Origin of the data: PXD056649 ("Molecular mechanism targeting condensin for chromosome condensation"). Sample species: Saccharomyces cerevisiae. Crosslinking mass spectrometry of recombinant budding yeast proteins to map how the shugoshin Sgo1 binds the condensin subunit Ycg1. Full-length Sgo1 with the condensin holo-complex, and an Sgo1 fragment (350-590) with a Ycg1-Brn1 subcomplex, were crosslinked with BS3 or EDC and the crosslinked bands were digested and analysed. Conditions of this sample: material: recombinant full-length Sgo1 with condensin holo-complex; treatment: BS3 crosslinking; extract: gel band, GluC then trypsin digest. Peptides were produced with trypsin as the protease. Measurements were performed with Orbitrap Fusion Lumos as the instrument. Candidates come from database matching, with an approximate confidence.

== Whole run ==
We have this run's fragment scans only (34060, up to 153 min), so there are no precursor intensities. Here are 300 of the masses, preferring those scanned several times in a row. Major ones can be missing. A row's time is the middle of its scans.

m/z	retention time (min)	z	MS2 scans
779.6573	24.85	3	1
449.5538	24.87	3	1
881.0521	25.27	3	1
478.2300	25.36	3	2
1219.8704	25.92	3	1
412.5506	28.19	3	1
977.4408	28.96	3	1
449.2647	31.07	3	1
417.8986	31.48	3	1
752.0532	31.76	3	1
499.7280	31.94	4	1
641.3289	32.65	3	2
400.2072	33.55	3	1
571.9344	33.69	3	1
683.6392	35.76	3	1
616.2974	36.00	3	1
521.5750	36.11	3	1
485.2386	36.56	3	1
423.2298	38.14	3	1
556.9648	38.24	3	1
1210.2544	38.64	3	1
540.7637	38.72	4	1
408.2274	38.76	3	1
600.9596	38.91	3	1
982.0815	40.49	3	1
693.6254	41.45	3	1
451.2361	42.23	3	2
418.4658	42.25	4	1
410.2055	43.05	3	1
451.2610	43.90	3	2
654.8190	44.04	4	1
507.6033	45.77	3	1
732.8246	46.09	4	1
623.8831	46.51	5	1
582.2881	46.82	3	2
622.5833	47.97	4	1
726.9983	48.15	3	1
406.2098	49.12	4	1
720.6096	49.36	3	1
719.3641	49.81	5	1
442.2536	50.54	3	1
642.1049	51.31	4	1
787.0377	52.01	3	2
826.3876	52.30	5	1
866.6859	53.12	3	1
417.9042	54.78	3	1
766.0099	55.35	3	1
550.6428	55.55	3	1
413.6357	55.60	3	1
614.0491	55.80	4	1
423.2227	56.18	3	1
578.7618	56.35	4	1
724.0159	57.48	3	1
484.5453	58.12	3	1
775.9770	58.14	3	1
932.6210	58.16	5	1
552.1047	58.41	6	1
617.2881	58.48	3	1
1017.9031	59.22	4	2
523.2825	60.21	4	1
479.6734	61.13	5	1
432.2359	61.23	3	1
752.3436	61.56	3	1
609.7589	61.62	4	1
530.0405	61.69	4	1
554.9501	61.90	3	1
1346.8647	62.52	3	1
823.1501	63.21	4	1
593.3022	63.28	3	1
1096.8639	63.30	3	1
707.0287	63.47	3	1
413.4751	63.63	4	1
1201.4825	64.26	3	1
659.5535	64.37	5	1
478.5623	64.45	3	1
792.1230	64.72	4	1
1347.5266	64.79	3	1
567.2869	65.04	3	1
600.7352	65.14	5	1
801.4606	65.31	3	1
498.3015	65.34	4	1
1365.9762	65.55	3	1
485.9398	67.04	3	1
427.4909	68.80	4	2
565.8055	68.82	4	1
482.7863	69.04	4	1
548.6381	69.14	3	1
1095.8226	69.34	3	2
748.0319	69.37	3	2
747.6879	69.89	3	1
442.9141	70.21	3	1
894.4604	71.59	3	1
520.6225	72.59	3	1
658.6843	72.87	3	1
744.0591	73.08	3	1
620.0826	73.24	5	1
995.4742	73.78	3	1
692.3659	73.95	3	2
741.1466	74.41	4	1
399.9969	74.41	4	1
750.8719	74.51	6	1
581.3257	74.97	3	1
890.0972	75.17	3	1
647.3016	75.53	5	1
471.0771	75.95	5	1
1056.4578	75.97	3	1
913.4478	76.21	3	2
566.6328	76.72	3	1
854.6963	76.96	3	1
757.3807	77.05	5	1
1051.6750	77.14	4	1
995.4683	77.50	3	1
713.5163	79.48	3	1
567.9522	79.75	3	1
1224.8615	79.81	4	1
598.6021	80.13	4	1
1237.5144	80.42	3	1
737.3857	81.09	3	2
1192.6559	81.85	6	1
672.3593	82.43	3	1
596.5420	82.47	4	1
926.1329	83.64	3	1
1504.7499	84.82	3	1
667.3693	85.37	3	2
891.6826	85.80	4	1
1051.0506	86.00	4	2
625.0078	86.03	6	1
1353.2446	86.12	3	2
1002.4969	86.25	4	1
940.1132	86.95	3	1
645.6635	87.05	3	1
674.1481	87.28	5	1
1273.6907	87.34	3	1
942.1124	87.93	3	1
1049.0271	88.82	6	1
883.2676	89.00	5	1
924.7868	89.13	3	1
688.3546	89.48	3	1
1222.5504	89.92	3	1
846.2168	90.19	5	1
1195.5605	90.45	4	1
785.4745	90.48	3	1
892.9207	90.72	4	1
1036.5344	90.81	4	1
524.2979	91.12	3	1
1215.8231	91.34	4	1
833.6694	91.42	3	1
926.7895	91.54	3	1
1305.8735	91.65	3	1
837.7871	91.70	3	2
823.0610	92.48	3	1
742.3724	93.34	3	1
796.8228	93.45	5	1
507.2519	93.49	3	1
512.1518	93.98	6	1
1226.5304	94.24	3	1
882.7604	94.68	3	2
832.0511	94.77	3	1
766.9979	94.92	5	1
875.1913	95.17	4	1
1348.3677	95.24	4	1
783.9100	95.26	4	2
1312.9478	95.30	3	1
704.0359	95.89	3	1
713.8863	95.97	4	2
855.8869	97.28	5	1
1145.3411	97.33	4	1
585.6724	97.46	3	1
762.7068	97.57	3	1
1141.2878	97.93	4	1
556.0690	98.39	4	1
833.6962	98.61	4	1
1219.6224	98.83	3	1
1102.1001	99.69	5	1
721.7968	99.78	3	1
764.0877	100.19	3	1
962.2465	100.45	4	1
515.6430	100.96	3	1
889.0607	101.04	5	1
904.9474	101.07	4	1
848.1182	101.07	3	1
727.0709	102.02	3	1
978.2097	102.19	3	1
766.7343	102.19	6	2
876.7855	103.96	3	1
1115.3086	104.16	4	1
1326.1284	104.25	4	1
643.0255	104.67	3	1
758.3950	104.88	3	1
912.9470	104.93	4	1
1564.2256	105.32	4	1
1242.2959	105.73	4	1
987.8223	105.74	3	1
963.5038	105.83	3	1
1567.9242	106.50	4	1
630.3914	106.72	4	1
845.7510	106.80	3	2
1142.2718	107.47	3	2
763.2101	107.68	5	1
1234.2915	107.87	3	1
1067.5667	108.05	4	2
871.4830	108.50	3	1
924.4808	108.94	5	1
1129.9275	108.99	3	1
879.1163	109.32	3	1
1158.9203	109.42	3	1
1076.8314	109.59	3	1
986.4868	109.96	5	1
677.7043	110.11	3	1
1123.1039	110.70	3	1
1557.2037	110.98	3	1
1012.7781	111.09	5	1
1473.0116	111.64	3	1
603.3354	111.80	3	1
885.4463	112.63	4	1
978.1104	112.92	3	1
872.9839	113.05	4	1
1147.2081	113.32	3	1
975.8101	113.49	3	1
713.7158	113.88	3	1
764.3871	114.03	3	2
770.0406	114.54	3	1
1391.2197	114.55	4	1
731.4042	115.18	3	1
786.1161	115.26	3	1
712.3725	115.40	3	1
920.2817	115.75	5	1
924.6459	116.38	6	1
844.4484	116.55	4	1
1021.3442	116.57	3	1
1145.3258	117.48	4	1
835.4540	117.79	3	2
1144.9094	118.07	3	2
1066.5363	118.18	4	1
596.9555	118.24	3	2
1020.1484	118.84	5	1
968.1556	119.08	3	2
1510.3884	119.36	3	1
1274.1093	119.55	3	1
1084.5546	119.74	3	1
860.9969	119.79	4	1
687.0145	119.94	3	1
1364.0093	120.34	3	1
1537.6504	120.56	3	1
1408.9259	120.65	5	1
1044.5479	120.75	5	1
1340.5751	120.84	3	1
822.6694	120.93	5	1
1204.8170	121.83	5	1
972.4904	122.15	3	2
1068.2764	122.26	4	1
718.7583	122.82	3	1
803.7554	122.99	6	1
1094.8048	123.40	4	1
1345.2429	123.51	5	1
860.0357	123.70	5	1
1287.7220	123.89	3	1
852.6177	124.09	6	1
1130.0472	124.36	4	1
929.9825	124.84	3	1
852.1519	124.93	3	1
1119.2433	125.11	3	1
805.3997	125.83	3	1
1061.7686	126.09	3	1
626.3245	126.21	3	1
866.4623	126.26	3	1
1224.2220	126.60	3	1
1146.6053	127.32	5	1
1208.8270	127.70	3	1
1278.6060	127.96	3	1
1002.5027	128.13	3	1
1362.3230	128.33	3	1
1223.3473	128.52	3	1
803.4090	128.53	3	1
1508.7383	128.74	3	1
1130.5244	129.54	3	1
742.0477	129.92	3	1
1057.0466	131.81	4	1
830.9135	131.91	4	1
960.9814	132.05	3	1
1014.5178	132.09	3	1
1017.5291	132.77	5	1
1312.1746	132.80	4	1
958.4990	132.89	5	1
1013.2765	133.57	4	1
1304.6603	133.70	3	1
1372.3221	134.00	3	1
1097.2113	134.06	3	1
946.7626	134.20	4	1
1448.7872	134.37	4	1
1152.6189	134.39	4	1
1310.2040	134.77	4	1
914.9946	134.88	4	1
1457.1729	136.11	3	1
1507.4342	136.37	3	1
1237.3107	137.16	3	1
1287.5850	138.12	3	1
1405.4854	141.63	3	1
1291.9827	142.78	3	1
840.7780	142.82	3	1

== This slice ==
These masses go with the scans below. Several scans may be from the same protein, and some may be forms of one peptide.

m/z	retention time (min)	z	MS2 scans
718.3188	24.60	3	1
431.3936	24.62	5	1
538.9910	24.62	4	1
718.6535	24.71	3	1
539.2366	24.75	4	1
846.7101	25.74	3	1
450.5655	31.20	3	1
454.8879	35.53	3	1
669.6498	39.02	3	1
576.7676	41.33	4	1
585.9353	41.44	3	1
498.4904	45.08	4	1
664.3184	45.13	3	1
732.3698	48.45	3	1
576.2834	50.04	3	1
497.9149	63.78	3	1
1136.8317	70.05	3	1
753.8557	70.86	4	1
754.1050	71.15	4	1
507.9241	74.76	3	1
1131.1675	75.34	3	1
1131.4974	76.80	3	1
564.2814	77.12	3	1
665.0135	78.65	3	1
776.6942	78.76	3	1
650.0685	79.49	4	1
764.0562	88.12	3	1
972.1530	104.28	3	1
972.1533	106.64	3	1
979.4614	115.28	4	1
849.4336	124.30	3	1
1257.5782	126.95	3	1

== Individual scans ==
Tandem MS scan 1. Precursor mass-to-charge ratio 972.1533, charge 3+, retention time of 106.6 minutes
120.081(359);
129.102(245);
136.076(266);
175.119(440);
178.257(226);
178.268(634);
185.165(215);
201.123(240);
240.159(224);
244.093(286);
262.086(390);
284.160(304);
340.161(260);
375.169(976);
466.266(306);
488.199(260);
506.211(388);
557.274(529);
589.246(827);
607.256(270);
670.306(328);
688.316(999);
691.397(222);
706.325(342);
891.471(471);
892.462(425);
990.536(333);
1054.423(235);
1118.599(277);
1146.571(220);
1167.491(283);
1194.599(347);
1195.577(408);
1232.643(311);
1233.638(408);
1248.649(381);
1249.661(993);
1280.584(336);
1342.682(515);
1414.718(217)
Top hit: NFDDRQDYLLANSIGSDVTVTVTSGVK [about even]
Peak identities:
120.081 immonium F
129.102 y1-H2O
136.076 immonium Y
691.397 y7
1054.423 b8
1167.491 b9
1232.643 y13-NH3
1233.638 y13-NH3 13C
1249.661 y13
1280.584 b10

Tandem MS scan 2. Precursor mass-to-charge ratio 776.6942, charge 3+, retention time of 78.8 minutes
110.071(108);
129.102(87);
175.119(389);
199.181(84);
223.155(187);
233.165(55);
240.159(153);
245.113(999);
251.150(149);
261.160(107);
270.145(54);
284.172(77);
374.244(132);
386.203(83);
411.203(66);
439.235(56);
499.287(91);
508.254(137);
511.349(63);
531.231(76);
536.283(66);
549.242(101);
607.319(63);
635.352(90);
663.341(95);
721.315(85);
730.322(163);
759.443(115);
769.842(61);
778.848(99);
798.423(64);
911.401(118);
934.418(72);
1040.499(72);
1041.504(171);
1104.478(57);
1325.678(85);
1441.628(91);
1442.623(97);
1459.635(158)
Top hit: EGPHQPIGNDHYNPPPFSVPE [about even]
Peak identities:
110.071 immonium H
245.113 y2
439.235 internal PPPF
531.231 b5-H2O
549.242 b5
721.315 b13-H2O++
730.322 b13++
769.842 b14-H2O++
778.848 b14++
1441.628 b13-H2O
1442.623 b13-H2O 13C
1459.635 b13

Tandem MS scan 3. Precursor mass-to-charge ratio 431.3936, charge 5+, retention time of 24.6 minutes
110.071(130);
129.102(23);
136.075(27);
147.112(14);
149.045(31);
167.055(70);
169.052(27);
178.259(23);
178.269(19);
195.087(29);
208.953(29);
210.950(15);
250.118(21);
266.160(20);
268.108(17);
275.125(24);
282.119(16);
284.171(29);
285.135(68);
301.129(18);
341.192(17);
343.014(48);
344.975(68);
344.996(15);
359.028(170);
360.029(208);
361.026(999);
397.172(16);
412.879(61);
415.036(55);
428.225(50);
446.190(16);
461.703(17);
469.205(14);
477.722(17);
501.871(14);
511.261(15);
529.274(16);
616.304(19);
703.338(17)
Top hit: NYHQTSHHGHHNSSTSGHK [almost certain]
Peak identities:
110.071 immonium H
129.102 y1-H2O
136.075 immonium Y
147.112 y1
250.118 a2
266.160 y2-H2O
284.171 y2
341.192 y3
428.225 y4
446.190 b11+++
469.205 y9-NH3++
477.722 y9++
511.261 y5-H2O
529.274 y5
616.304 y6
703.338 y7

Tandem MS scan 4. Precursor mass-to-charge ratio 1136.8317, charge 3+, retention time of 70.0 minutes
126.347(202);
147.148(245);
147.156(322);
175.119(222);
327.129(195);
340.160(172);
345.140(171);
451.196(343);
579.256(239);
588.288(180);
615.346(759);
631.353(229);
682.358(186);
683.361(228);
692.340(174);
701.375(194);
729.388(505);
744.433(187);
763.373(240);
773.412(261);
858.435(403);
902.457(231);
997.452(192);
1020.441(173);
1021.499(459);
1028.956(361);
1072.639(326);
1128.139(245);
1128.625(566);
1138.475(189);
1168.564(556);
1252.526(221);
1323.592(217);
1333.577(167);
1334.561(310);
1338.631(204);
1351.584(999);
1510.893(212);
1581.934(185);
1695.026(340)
Top hit: KGGNSDSNYTNGGVPNQNNSSM(+15.99)FYENPEITR picked at isotope +1 [highly likely]
Peak identities:
175.119 y1
340.160 b4-NH3
615.346 y5
729.388 y6
858.435 y7
1020.441 y17-NH3++
1021.499 y8
1028.956 y17++
1138.475 b11
1168.564 y9
1252.526 b13
1323.592 a14
1333.577 b14-H2O
1334.561 b14-NH3
1338.631 y11-CH4SO
1351.584 b14

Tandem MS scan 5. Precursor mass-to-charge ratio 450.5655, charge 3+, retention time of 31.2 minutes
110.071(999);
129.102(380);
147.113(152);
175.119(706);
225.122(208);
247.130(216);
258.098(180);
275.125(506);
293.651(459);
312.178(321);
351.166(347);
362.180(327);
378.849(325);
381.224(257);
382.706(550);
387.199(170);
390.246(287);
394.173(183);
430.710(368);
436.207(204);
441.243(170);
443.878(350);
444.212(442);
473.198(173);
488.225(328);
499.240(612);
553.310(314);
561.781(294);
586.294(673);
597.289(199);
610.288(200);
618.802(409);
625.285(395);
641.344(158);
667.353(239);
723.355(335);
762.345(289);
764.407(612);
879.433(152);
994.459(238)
Top hit: INKDDPNYSKR [almost certain]
Peak identities:
175.119 y1
382.706 y6++
390.246 y3
473.198 internal NKDD
553.310 y4
561.781 y9++
610.288 y10-NH3++
618.802 y10++
667.353 y5
764.407 y6
879.433 y7
994.459 y8

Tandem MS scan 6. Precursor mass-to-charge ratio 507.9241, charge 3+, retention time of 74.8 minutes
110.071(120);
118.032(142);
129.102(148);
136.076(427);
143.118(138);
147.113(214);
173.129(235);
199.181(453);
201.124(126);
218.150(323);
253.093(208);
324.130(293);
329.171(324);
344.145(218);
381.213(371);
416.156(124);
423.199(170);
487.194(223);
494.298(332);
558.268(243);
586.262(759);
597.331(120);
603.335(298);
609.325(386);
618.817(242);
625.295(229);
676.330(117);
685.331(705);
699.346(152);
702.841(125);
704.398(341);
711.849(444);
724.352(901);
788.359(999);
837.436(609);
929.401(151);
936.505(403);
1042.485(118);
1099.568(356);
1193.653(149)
Top hit: VADHYVLDDLYAK [almost certain]
Peak identities:
110.071 immonium H
129.102 y1-H2O
136.076 immonium Y
143.118 a2
147.113 y1
201.124 y2-NH3
218.150 y2
253.093 internal DH
324.130 internal ADH
344.145 internal LDD
381.213 y3
416.156 internal DHY
423.199 b4
487.194 internal ADHY
494.298 y4
558.268 a5
586.262 b5
609.325 y5
618.817 y10++
676.330 y11++
685.331 b6
702.841 y12-H2O++
711.849 y12++
724.352 y6
837.436 y7
936.505 y8
1099.568 y9

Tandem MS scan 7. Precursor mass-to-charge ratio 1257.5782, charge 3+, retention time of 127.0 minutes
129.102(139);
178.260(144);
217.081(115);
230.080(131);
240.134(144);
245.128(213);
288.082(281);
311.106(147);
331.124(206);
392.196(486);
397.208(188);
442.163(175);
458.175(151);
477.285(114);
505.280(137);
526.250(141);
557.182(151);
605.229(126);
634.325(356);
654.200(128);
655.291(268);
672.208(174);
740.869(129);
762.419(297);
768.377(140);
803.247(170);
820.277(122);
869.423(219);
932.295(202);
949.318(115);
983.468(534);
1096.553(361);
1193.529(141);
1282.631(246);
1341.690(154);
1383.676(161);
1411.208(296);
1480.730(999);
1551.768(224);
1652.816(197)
Top hit: GDDASENMEPFFIEKPYFTAPTWLNTIEESYK picked at isotope +1 [highly likely]
Peak identities:
129.102 y1-H2O
217.081 internal SE
245.128 internal PF
288.082 b3
331.124 internal SEN
392.196 internal PFF
397.208 y3
505.280 internal PFFI
526.250 y4
557.182 b6-H2O
634.325 internal PFFIE
655.291 y5
672.208 b7-NH3
740.869 y12++
762.419 internal PFFIEK
768.377 y6
803.247 b8-NH3
820.277 b8
869.423 y7
932.295 b9-NH3
949.318 b9
983.468 y8
1096.553 y9
1282.631 y10
1383.676 y11
1411.208 y23++
1480.730 y12
1551.768 y13
1652.816 y14

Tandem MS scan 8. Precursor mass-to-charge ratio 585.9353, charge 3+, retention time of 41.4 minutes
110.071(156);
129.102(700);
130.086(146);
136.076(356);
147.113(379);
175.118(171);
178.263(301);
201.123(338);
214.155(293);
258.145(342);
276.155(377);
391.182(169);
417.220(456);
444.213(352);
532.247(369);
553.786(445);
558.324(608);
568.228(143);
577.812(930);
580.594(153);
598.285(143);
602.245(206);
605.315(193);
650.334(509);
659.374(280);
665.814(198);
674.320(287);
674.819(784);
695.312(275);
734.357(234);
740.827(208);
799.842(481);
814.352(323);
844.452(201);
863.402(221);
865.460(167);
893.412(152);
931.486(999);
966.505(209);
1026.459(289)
Top hit: KDENDKYEETIDEK [almost certain]
Peak identities:
129.102 y1-H2O
130.086 y1-NH3
136.076 immonium Y
147.113 y1
258.145 y2-H2O
276.155 y2
391.182 y3
602.245 b5
605.315 y5
734.357 y6
740.827 b12++
814.352 y13++
863.402 y7
1026.459 y8

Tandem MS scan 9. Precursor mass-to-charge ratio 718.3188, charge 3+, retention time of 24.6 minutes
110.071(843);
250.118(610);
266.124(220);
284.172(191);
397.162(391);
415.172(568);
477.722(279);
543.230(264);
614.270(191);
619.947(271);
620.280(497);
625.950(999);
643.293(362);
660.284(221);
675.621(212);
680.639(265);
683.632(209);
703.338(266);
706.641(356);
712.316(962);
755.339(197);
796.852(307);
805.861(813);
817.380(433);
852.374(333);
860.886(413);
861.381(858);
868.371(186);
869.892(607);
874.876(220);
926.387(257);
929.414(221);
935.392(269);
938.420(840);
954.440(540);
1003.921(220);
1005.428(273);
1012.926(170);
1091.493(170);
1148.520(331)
The same neutral mass as scan 3, in a different charge state and at about the same time. Recurring here: that scan's y2, y7 and y9++.
Top hit: NYHQTSHHGHHNSSTSGHK [almost certain]
Peak identities:
110.071 immonium H
250.118 a2
266.124 internal HQ
284.172 y2
397.162 b3-H2O
415.172 b3
477.722 y9++
543.230 b4
625.950 y17+++
643.293 y12++
703.338 y7
712.316 precursor-H2O+++
755.339 y14++
796.852 y15-H2O++
805.861 y15++
817.380 y8
860.886 y16-H2O++
861.381 y16-NH3++
868.371 b7
869.892 y16++
926.387 b17-H2O++
929.414 y17-H2O++
935.392 b17++
938.420 y17++
954.440 y9
1003.921 b18++
1005.428 b8
1091.493 y10
1148.520 y11

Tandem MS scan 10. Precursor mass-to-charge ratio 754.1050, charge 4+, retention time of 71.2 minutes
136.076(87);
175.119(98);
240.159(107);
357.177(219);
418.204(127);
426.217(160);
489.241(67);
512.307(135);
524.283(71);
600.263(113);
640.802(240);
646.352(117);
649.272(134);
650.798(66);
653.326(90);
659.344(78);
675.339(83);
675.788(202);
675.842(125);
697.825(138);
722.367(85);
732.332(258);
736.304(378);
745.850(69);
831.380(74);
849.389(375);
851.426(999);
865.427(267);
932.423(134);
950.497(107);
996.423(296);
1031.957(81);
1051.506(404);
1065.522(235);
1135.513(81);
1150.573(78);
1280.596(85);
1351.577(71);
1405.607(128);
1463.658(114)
Top hit: YPETHPHSNTGELPTNTADVPTEFTTR picked at isotope +1 [highly likely]
Peak identities:
136.076 immonium Y
175.119 y1
426.217 y7++
524.283 y4
600.263 internal PTNTAD
653.326 y5
675.788 b12++
732.332 b13++
831.380 b15++
851.426 y7
950.497 y8
1031.957 b19++
1065.522 y9
1463.658 b13

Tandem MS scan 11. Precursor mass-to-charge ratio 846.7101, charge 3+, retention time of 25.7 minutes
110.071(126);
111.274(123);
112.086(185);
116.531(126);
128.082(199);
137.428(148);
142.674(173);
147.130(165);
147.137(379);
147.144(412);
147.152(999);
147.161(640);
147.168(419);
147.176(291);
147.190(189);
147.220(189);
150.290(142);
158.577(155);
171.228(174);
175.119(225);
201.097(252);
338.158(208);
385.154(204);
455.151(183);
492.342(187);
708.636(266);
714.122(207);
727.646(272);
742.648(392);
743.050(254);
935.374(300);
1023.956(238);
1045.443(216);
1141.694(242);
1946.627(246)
Top hit: unassigned

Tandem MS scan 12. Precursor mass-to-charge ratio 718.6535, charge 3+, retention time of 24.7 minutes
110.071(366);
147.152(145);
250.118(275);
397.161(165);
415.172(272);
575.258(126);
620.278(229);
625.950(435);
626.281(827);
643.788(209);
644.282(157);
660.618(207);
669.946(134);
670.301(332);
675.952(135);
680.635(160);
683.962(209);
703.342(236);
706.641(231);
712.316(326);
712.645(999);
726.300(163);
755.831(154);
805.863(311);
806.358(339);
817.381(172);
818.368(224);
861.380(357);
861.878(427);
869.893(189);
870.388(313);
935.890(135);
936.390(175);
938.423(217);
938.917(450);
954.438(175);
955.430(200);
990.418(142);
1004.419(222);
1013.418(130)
Top hit: NYHQTSHHGHHN(+0.98)SSTSGHK [about even]; alternatively NYHQTSHHGHHNSSTSGHK picked at isotope +1 [about even]
Either deamidation, or the instrument picked a heavier isotope.
Peak identities (first sequence):
110.071 immonium H
250.118 a2
397.161 b3-H2O
415.172 b3
575.258 y11++
626.281 y17+++
643.788 y12++
644.282 b5
680.635 y18+++
703.342 y7
712.316 y13++
712.645 precursor-H2O+++
726.300 b12++
755.831 y14++
806.358 y15++
818.368 y8
861.380 y16-H2O++
861.878 y16-NH3++
870.388 y16++
935.890 b17++
936.390 b17++ 13C
938.917 y17++
955.430 y9
1004.419 b18++

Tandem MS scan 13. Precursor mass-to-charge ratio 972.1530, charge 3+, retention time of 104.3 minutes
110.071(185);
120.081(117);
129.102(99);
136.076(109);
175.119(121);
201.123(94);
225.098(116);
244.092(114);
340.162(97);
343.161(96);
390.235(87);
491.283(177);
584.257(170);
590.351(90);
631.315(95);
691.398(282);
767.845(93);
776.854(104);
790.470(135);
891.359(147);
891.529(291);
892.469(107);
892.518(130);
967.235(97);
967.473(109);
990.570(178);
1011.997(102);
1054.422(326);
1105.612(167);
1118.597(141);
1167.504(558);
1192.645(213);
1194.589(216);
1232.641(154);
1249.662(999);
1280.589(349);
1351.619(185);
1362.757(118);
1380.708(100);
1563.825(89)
Top hit: NFDDRQDYLLANSIGSDVTVTVTSGVK [almost certain]
Peak identities:
120.081 immonium F
129.102 y1-H2O
136.076 immonium Y
201.123 internal SI
244.092 internal QD
390.235 y4
491.283 y5
584.257 b9++
590.351 y6
691.398 y7
767.845 b13-H2O++
776.854 b13++
790.470 y8
891.359 b7
1054.422 b8
1105.612 y11
1167.504 b9
1192.645 y12
1232.641 y13-NH3
1249.662 y13
1280.589 b10
1351.619 b11
1362.757 y14
1563.825 y16

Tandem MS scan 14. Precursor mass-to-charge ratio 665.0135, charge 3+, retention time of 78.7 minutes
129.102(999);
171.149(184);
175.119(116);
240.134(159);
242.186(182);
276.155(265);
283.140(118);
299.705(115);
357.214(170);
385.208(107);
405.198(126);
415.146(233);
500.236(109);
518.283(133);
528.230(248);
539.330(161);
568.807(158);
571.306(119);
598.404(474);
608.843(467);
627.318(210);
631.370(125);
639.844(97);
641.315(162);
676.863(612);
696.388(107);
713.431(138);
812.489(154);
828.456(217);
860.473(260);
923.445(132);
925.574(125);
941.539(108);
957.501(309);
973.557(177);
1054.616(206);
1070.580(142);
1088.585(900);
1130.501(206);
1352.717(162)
Top hit: IPDSDIPANIEDDPVKVR [highly likely]
Peak identities:
175.119 y1
283.140 internal PAN
299.705 y5++
415.146 internal PDSD
500.236 a5
528.230 b5
598.404 y5
627.318 y17+++
641.315 b6
676.863 y12++
713.431 y6
828.456 y7
923.445 b9
957.501 y8
1070.580 y9
1352.717 y12

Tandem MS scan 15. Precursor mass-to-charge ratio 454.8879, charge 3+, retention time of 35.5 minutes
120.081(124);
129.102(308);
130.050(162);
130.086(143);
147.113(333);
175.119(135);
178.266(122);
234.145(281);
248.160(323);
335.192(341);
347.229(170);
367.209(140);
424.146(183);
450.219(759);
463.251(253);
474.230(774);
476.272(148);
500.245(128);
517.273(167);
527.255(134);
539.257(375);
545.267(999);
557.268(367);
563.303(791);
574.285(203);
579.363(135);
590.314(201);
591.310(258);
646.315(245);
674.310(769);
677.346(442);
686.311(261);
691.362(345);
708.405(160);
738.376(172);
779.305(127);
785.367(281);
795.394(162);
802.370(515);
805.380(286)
Top hit: ERVN(+0.98)GESNEVTK [highly likely]
Peak identities:
129.102 y1-H2O
130.086 y1-NH3
147.113 y1
248.160 y2
347.229 y3
367.209 b3-H2O
476.272 y4
500.245 b4
539.257 y10++
557.268 b5
590.314 y5
677.346 y6
686.311 b6

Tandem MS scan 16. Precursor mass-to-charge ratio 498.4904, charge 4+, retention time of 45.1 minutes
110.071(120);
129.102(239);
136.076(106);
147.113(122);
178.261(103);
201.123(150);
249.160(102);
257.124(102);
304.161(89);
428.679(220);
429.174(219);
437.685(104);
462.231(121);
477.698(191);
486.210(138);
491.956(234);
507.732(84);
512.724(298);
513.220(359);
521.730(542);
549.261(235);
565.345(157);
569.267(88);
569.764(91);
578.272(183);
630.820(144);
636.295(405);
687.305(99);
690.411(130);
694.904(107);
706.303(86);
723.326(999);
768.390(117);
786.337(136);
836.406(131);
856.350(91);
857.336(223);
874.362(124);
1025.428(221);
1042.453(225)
Top hit: QQPHHMDPAIISSSNSNK [almost certain]
Peak identities:
110.071 immonium H
129.102 y1-H2O
147.113 y1
201.123 internal IS
257.124 b2
428.679 b7-H2O++
429.174 b7-NH3++
437.685 b7++
462.231 y4
477.698 b8-NH3++
486.210 b8++
512.724 b9-H2O++
513.220 b9-NH3++
521.730 b9++
549.261 y5
569.267 b10-H2O++
569.764 b10-NH3++
578.272 b10++
636.295 y6
706.303 y7-NH3
723.326 y7
836.406 y8
856.350 b7-H2O
857.336 b7-NH3
874.362 b7
1025.428 b9-NH3
1042.453 b9

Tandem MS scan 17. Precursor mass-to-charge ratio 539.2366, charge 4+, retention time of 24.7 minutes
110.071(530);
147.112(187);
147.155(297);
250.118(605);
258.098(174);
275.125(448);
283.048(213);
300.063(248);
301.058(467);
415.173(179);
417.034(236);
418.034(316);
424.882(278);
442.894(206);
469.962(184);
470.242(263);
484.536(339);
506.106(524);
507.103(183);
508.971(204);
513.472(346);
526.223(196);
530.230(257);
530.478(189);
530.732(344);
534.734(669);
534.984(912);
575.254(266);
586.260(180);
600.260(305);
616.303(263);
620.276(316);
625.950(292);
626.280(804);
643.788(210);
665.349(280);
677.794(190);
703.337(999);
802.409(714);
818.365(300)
Compared with scan 9, this peptide measures about 0.98 Da heavier. The peaks in common include that scan's b3 and y7. Moved by the same mass, divided by the ion's charge: that scan's y8 to 818.365, y12++ to 643.788, y17+++ to 626.280.
Top hit: NYHQTSHHGHHN(+0.98)SSTSGHK [almost certain]
Peak identities:
110.071 immonium H
147.112 y1
250.118 a2
275.125 internal HH
415.173 b3
469.962 y17++++
484.536 b12+++
534.734 precursor-H2O++++
534.984 precursor-NH3++++
575.254 y11++
600.260 b10++
616.303 y6
626.280 y17+++
643.788 y12++
703.337 y7
818.365 y8

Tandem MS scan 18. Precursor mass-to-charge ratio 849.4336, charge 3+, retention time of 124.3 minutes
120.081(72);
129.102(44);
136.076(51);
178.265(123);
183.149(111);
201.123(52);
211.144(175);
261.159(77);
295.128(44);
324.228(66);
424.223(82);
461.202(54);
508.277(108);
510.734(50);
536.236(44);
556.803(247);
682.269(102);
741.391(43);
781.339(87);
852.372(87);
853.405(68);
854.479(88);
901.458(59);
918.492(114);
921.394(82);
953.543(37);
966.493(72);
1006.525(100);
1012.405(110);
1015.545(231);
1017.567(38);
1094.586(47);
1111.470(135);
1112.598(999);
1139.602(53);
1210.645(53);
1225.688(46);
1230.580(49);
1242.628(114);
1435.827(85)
Top hit: VC(+57.02)QYMVAC(+57.02)VPLLPPPEDVAFLK [highly likely]
Peak identities:
120.081 immonium F
129.102 y1-H2O
136.076 immonium Y
183.149 internal PL-CO
211.144 internal PL
261.159 internal FL
324.228 internal PLL
508.277 y9++
536.236 internal PPPED
556.803 y10++
682.269 b5
781.339 b6
852.372 b7
918.492 y8
1012.405 b8
1015.545 y9
1094.586 y10-H2O
1111.470 b9
1112.598 y10
1225.688 y11
1435.827 y13

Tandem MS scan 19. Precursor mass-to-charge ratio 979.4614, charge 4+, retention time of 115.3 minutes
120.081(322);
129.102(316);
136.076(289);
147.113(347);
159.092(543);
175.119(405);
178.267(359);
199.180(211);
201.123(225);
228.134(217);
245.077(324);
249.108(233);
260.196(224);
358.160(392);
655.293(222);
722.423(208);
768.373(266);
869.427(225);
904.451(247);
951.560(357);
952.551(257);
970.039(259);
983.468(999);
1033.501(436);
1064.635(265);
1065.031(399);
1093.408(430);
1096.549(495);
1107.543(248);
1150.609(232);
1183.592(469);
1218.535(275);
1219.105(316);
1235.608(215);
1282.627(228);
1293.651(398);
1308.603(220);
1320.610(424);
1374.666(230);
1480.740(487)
Top hit: KGDDASENM(+15.99)EPFFIEKPYFTAPTWLNTIEESYK picked at isotope +1 [highly likely]
Peak identities:
120.081 immonium F
129.102 y1-H2O
136.076 immonium Y
147.113 y1
159.092 immonium W
655.293 y5
768.373 y6
869.427 y7
983.468 y8
1093.408 b10
1096.549 y9
1282.627 y10
1480.740 y12

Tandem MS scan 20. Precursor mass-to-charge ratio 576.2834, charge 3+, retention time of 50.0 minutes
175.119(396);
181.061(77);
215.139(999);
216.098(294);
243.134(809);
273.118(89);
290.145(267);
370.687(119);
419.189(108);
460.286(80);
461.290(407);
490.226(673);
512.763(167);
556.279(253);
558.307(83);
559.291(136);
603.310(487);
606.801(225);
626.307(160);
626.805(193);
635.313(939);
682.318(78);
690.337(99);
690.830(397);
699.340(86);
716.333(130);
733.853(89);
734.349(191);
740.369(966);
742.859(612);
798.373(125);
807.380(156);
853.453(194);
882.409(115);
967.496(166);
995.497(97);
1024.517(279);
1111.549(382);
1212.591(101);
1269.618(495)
Top hit: IESQGTSGNIHIAEDR [almost certain]
Peak identities:
175.119 y1
215.139 a2
216.098 internal SQ
243.134 b2
273.118 y2-NH3
290.145 y2
370.687 y6++
419.189 y3
490.226 y4
512.763 y9++
556.279 y10++
603.310 y5
606.801 y11++
626.307 y12-H2O++
626.805 y12-NH3++
635.313 y12++
690.337 y13-H2O++
690.830 y13-NH3++
699.340 y13++
733.853 y14-H2O++
734.349 y14-NH3++
740.369 y6
742.859 y14++
798.373 y15-H2O++
807.380 y15++
853.453 y7
967.496 y8
1024.517 y9
1111.549 y10
1212.591 y11
1269.618 y12

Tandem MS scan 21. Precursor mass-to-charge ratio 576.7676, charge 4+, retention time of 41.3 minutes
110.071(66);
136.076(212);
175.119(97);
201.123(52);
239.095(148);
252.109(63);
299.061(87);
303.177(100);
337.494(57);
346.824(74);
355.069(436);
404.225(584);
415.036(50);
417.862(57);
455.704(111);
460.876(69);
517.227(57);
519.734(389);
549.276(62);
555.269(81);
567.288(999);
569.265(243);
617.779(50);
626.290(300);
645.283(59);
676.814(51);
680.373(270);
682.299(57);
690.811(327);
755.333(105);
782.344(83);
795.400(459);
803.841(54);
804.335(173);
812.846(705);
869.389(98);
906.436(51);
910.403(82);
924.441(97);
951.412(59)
Top hit: HNQHQHQQVNEEDLYTQR [almost certain]
Peak identities:
110.071 immonium H
136.076 immonium Y
175.119 y1
252.109 b2
303.177 y2
346.824 b8+++
404.225 y3
417.862 b10+++
455.704 b7++
460.876 b11+++
517.227 b4
519.734 b8++
549.276 y4-H2O
567.288 y4
569.265 b9++
617.779 b10-NH3++
626.290 b10++
645.283 b5
680.373 y5
682.299 b11-NH3++
690.811 b11++
755.333 b12++
782.344 b6
795.400 y6
803.841 b13-H2O++
804.335 b13-NH3++
812.846 b13++
869.389 b14++
906.436 y7-H2O
910.403 b7
924.441 y7

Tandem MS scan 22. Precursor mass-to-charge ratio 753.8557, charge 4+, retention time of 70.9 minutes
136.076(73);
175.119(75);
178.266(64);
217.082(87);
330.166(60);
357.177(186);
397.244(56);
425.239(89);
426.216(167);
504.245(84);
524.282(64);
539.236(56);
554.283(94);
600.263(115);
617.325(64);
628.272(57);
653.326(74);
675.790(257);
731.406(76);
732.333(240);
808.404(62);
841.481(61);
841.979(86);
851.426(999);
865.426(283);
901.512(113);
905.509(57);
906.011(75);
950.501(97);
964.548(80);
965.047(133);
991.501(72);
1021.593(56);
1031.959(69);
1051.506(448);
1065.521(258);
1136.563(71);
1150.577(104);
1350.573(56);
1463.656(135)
Top hit: YPETHPHSNTGELPTNTADVPTEFTTR [highly likely]
Peak identities:
136.076 immonium Y
175.119 y1
426.216 y7++
524.282 y4
600.263 internal PTNTAD
628.272 b5
653.326 y5
675.790 b12++
732.333 b13++
851.426 y7
950.501 y8
1031.959 b19++
1065.521 y9
1136.563 y10
1350.573 b12
1463.656 b13

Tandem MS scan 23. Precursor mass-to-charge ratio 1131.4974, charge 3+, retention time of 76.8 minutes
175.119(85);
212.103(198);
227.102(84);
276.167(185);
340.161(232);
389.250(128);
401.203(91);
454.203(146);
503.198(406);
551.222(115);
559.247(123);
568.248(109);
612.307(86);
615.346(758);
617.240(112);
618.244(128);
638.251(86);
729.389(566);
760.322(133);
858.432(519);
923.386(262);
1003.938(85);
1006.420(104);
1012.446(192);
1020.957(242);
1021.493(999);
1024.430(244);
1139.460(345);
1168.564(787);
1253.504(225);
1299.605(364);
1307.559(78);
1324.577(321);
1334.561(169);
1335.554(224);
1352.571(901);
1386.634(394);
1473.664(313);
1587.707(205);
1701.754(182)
Top hit: KGGNSDSNYTN(+0.98)GGVPNQNNSSMFYENPEITR [almost certain]
Peak identities:
175.119 y1
212.103 internal PN
227.102 internal PE
276.167 y2
340.161 b4-NH3
389.250 y3
454.203 internal PNQN
559.247 b6
568.248 internal PNQNN
615.346 y5
618.244 b13-H2O++
729.389 y6
760.322 b8
858.432 y7
923.386 b9
1006.420 b10-H2O
1012.446 y17-NH3++
1020.957 y17++
1021.493 y8
1024.430 b10
1139.460 b11
1168.564 y9
1253.504 b13
1299.605 y10
1324.577 a14
1334.561 b14-H2O
1335.554 b14-NH3
1352.571 b14
1386.634 y11
1473.664 y12
1587.707 y13
1701.754 y14

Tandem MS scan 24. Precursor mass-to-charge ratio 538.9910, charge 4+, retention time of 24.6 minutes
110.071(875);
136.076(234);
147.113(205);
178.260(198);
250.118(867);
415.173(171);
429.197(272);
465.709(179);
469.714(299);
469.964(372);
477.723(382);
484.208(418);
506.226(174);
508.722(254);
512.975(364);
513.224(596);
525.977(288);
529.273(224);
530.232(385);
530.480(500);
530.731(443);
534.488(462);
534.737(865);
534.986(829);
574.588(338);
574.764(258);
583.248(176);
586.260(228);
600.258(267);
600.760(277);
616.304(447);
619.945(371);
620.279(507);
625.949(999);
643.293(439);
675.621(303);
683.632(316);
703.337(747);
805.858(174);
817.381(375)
The same neutral mass as scan 9, at another charge and at about the same time. Shared peaks include scan 9's b3, y7, y8, y9++, y12++, y15++ and y17+++.
Top hit: NYHQTSHHGHHNSSTSGHK [almost certain]
Peak identities:
110.071 immonium H
136.076 immonium Y
147.113 y1
250.118 a2
415.173 b3
429.197 y12+++
469.714 y17++++
469.964 y17++++ 13C
477.723 y9++
484.208 b12+++
513.224 b13+++
529.273 y5
530.232 internal YHQT
534.488 precursor-H2O++++
534.737 precursor-NH3++++
534.986 precursor-NH3++++ 13C
574.764 y11++
600.258 b10++
600.760 b10++ 13C
616.304 y6
625.949 y17+++
643.293 y12++
703.337 y7
805.858 y15++
817.381 y8

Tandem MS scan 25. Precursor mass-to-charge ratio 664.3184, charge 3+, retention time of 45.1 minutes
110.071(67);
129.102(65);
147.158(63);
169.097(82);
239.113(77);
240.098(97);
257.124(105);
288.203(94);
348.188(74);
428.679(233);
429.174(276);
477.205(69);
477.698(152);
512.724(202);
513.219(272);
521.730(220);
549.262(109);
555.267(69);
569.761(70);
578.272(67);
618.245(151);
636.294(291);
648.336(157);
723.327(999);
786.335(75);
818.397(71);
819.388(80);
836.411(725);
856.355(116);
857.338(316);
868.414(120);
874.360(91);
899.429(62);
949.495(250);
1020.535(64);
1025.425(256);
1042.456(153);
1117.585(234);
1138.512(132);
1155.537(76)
The same neutral mass as scan 16, at another charge and at about the same time. The peaks in common include scan 16's b7, b9, b9++, b10++, y5, y6, y7 and y8.
Top hit: QQPHHMDPAIISSSNSNK [almost certain]
Peak identities:
110.071 immonium H
129.102 y1-H2O
169.097 internal PA
239.113 b2-H2O
240.098 b2-NH3
257.124 b2
348.188 y3
428.679 b7-H2O++
429.174 b7-NH3++
477.205 b8-H2O++
477.698 b8-NH3++
512.724 b9-H2O++
513.219 b9-NH3++
521.730 b9++
549.262 y5
569.761 b10-NH3++
578.272 b10++
618.245 internal PHHMD
636.294 y6
723.327 y7
818.397 y8-H2O
819.388 y15++
836.411 y8
856.355 b7-H2O
857.338 b7-NH3
874.360 b7
949.495 y9
1020.535 y10
1025.425 b9-NH3
1042.456 b9
1117.585 y11
1138.512 b10-NH3
1155.537 b10

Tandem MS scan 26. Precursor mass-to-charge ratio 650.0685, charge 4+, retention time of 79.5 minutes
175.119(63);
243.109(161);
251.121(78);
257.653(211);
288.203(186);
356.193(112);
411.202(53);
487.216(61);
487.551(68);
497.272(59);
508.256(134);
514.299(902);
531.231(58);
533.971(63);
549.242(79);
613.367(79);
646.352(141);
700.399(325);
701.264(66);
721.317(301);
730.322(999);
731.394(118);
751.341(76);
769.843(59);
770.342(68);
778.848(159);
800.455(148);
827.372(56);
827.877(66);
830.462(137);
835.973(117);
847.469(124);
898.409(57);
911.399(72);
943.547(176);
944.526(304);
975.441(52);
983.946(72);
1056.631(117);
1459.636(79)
Top hit: EGPHQPIGNDHYNPPPFSVPEIR [highly likely]
Peak identities:
175.119 y1
257.653 y4++
288.203 y2
487.216 b13+++
487.551 b13+++ 13C
497.272 y4-NH3
514.299 y4
531.231 b5-H2O
549.242 b5
613.367 y5
700.399 y6
721.317 b13-H2O++
730.322 b13++
769.843 b14-H2O++
770.342 b14-NH3++
778.848 b14++
827.372 b15++
827.877 b15++ 13C
847.469 y7
944.526 y8
983.946 b18-H2O++
1459.636 b13

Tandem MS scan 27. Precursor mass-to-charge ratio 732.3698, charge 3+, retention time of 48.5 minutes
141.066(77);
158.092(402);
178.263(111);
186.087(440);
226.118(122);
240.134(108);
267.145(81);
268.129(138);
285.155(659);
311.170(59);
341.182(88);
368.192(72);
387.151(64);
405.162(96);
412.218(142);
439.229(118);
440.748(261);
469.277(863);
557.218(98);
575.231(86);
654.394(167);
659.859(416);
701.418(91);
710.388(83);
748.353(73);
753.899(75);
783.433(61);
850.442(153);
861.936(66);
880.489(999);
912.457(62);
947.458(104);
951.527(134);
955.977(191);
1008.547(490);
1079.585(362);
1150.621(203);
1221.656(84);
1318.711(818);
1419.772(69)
Top hit: NAVSTDTSTPAAAGAPEGKPPQK [almost certain]
Peak identities:
158.092 a2
186.087 b2
226.118 internal PQ
240.134 internal PAA
267.145 b3-H2O
268.129 b3-NH3
285.155 b3
311.170 internal PAAA
341.182 internal TPAA
368.192 internal PAAAG
405.162 internal STDT
412.218 internal PEGK
439.229 internal PAAAGA
440.748 y8++
469.277 y4
654.394 y6
659.859 y14++
710.388 y15++
753.899 y16++
783.433 y7
861.936 y18++
880.489 y8
947.458 y20-NH3++
951.527 y9
955.977 y20++
1008.547 y10
1079.585 y11
1150.621 y12
1221.656 y13
1318.711 y14

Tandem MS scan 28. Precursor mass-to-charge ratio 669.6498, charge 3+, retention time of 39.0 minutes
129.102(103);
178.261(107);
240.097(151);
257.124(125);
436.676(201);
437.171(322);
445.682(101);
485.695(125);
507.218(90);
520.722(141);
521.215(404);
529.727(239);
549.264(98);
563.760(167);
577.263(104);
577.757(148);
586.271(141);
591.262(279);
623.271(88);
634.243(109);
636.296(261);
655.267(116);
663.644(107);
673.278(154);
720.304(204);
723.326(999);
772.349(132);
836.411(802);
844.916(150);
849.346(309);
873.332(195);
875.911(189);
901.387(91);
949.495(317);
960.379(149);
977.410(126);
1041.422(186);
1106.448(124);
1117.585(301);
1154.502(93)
Against scan 25, the neutral mass is about 15.99 Da heavier. Shared peaks include that scan's b2, y5, y6, y7, y8, y9 and y11. Shifted by that mass, divided by the ion's charge: that scan's b9++ to 529.727, b10++ to 586.271.
Top hit: QQPHHM(+15.99)DPAIISSSNSNK [highly likely]
Peak identities:
129.102 y1-H2O
240.097 b2-NH3
257.124 b2
436.676 b7-H2O++
437.171 b7-NH3++
445.682 b7++
485.695 b8-NH3++
520.722 b9-H2O++
521.215 b9-NH3++
529.727 b9++
549.264 y5
577.263 b10-H2O++
577.757 b10-NH3++
586.271 b10++
634.243 internal PHHM(+15.99)D
636.296 y6
663.644 precursor-H2O+++
723.326 y7
836.411 y8
873.332 b7-NH3
875.911 y16++
949.495 y9
1041.422 b9-NH3
1117.585 y11
1154.502 b10-NH3
Likely interfering peptide: EKDNADVEEQEEGEEEK/3 at m/z 669.61, with y5 591.262, b6 673.278, y6 720.304, b7 772.349, y7 849.346, b8 901.387, y8 977.410, y9 1106.448

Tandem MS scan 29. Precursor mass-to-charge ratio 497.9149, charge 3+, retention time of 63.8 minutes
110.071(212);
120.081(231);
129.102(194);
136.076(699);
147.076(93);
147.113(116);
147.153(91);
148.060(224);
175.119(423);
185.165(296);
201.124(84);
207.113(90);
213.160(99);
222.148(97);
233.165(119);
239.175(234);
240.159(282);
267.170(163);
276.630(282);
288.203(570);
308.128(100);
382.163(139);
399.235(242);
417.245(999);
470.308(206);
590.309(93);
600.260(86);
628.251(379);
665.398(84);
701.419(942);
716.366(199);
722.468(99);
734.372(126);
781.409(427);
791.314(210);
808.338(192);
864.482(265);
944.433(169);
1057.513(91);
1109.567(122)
Top hit: SSFLLTDEHEVSK [highly likely]
Peak identities:
110.071 immonium H
120.081 immonium F
129.102 y1-H2O
147.076 a2
147.113 y1
944.433 y8
1057.513 y9

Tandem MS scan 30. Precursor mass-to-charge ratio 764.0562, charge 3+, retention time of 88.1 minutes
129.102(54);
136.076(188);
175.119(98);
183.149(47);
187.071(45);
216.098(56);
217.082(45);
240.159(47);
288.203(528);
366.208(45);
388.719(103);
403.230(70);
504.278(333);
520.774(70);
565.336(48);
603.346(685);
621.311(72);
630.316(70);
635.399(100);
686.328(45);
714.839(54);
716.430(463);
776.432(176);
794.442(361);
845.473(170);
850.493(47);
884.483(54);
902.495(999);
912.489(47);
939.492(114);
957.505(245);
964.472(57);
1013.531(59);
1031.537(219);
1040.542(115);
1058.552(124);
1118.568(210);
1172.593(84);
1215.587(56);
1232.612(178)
Top hit: HLQDLIDEPDDFSQPIHLR picked at isotope +2 [about even]
Peak identities:
175.119 y1
288.203 y2
635.399 y5
850.493 y7
964.472 b8

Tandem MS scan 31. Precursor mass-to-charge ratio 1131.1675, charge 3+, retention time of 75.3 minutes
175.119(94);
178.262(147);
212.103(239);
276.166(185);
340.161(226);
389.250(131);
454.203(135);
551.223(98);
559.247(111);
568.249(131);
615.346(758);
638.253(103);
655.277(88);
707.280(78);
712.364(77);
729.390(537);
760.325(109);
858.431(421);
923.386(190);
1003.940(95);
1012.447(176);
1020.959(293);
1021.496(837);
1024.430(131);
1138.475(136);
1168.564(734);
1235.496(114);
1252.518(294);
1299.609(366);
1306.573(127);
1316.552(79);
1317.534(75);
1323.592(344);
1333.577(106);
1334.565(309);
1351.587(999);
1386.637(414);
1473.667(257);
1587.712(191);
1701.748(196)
Relative to scan 23, this peptide measures about 0.99 Da lighter. The peaks in common include scan 23's y8, y9, y10, y11, y12, y13, y14 and y17++. Moved by the same mass: scan 23's b11 to 1138.475, b13 to 1252.518, b14 to 1351.587.
Top hit: KGGNSDSNYTNGGVPNQNNSSMFYENPEITR [almost certain]
Peak identities:
175.119 y1
212.103 internal PN
276.166 y2
340.161 b4-NH3
389.250 y3
454.203 internal PNQN
559.247 b6
568.249 internal PNQNN
615.346 y5
655.277 internal PNQNNS
712.364 y6-NH3
729.390 y6
760.325 b8
858.431 y7
923.386 b9
1012.447 y17-NH3++
1020.959 y17++
1021.496 y8
1024.430 b10
1138.475 b11
1168.564 y9
1235.496 b13-NH3
1252.518 b13
1299.609 y10
1323.592 a14
1333.577 b14-H2O
1334.565 b14-NH3
1351.587 b14
1386.637 y11
1473.667 y12
1587.712 y13
1701.748 y14

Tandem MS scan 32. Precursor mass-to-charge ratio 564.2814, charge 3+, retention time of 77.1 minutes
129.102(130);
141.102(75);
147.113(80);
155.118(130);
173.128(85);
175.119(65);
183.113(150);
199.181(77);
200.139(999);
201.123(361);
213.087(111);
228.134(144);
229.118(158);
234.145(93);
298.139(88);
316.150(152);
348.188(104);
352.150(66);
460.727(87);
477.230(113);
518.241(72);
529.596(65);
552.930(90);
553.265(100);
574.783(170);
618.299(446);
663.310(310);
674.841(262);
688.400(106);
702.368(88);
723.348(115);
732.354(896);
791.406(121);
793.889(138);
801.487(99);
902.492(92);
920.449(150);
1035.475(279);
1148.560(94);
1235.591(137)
Top hit: NIDLSLDEKWENSK [almost certain]
Peak identities:
129.102 y1-H2O
147.113 y1
173.128 internal LS-CO
183.113 internal LS-H2O
200.139 a2
201.123 internal LS
228.134 b2
229.118 internal ID
234.145 y2
298.139 internal DLS-H2O
316.150 internal DLS
348.188 y3
460.727 y7++
477.230 y4
518.241 y8++
574.783 y9++
618.299 y10++
663.310 y5
674.841 y11++
723.348 y12-H2O++
732.354 y12++
791.406 y6
920.449 y7
1035.475 y8
1148.560 y9
1235.591 y10

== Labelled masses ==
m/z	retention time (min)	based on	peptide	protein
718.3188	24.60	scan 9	NYHQTSHHGHHNSSTSGHK	PBP1
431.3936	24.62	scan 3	NYHQTSHHGHHNSSTSGHK	PBP1
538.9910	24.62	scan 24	NYHQTSHHGHHNSSTSGHK	PBP1
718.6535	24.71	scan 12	NYHQTSHHGHHN(+0.98)SSTSGHK (uncertain)	PBP1
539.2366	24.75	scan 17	NYHQTSHHGHHN(+0.98)SSTSGHK	PBP1
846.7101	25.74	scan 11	not assigned	-
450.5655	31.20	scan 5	INKDDPNYSKR	PBP1
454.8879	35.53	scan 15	ERVN(+0.98)GESNEVTK	PBP1
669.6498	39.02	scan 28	QQPHHM(+15.99)DPAIISSSNSNK	PBP1
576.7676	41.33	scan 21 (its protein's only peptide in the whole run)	HNQHQHQQVNEEDLYTQR	SPO14 (rests on one peptide)
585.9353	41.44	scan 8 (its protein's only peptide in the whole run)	KDENDKYEETIDEK	TCB1 (rests on one peptide)
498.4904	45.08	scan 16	QQPHHMDPAIISSSNSNK	PBP1
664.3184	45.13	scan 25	QQPHHMDPAIISSSNSNK	PBP1
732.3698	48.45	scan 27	NAVSTDTSTPAAAGAPEGKPPQK	PBP1
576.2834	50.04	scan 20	IESQGTSGNIHIAEDR	PBP1
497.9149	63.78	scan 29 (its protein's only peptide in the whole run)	SSFLLTDEHEVSK	TRF5 (rests on one peptide)
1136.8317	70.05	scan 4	KGGNSDSNYTNGGVPNQNNSSM(+15.99)FYENPEITR picked at isotope +1	PBP1
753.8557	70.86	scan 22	YPETHPHSNTGELPTNTADVPTEFTTR	INO2
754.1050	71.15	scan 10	YPETHPHSNTGELPTNTADVPTEFTTR picked at isotope +1	INO2
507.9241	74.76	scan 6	VADHYVLDDLYAK	ERG3
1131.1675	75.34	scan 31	KGGNSDSNYTNGGVPNQNNSSMFYENPEITR	PBP1
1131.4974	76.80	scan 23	KGGNSDSNYTN(+0.98)GGVPNQNNSSMFYENPEITR	PBP1
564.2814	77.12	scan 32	NIDLSLDEKWENSK	PBP1
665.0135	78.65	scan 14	IPDSDIPANIEDDPVKVR	INO2
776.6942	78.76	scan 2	EGPHQPIGNDHYNPPPFSVPE (uncertain)	INO2, if the peptide is right
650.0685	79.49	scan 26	EGPHQPIGNDHYNPPPFSVPEIR	INO2
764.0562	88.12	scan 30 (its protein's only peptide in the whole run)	HLQDLIDEPDDFSQPIHLR picked at isotope +2 (uncertain)	SPO14, if the peptide is right (rests on one peptide)
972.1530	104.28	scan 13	NFDDRQDYLLANSIGSDVTVTVTSGVK	PBP1
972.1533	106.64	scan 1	NFDDRQDYLLANSIGSDVTVTVTSGVK (uncertain)	PBP1, if the peptide is right
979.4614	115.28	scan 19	KGDDASENM(+15.99)EPFFIEKPYFTAPTWLNTIEESYK picked at isotope +1	PBP1
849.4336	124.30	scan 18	VC(+57.02)QYMVAC(+57.02)VPLLPPPEDVAFLK	RPN1
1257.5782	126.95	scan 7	GDDASENMEPFFIEKPYFTAPTWLNTIEESYK picked at isotope +1	PBP1

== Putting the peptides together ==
- Scans 3, 4, 5, 7, 9, 12, 13, 15, 16, 17, 19, 20, 23, 24, 25, 27, 28, 31 and 32: 11 peptides of PAB1-binding protein 1 (PBP1, P53297). These scans cover residues 16-73, 132-145, 159-170, 241-251, 262-277, 327-344, 347-369, 515-547 and 704-722 of its 722 residues. Scan 1 may belong here too.
- Scans 10, 14, 22 and 26: 3 peptides of Protein INO2 (INO2, P26798). These scans cover residues 170-237 of its 304 residues. Scan 2 may belong here too.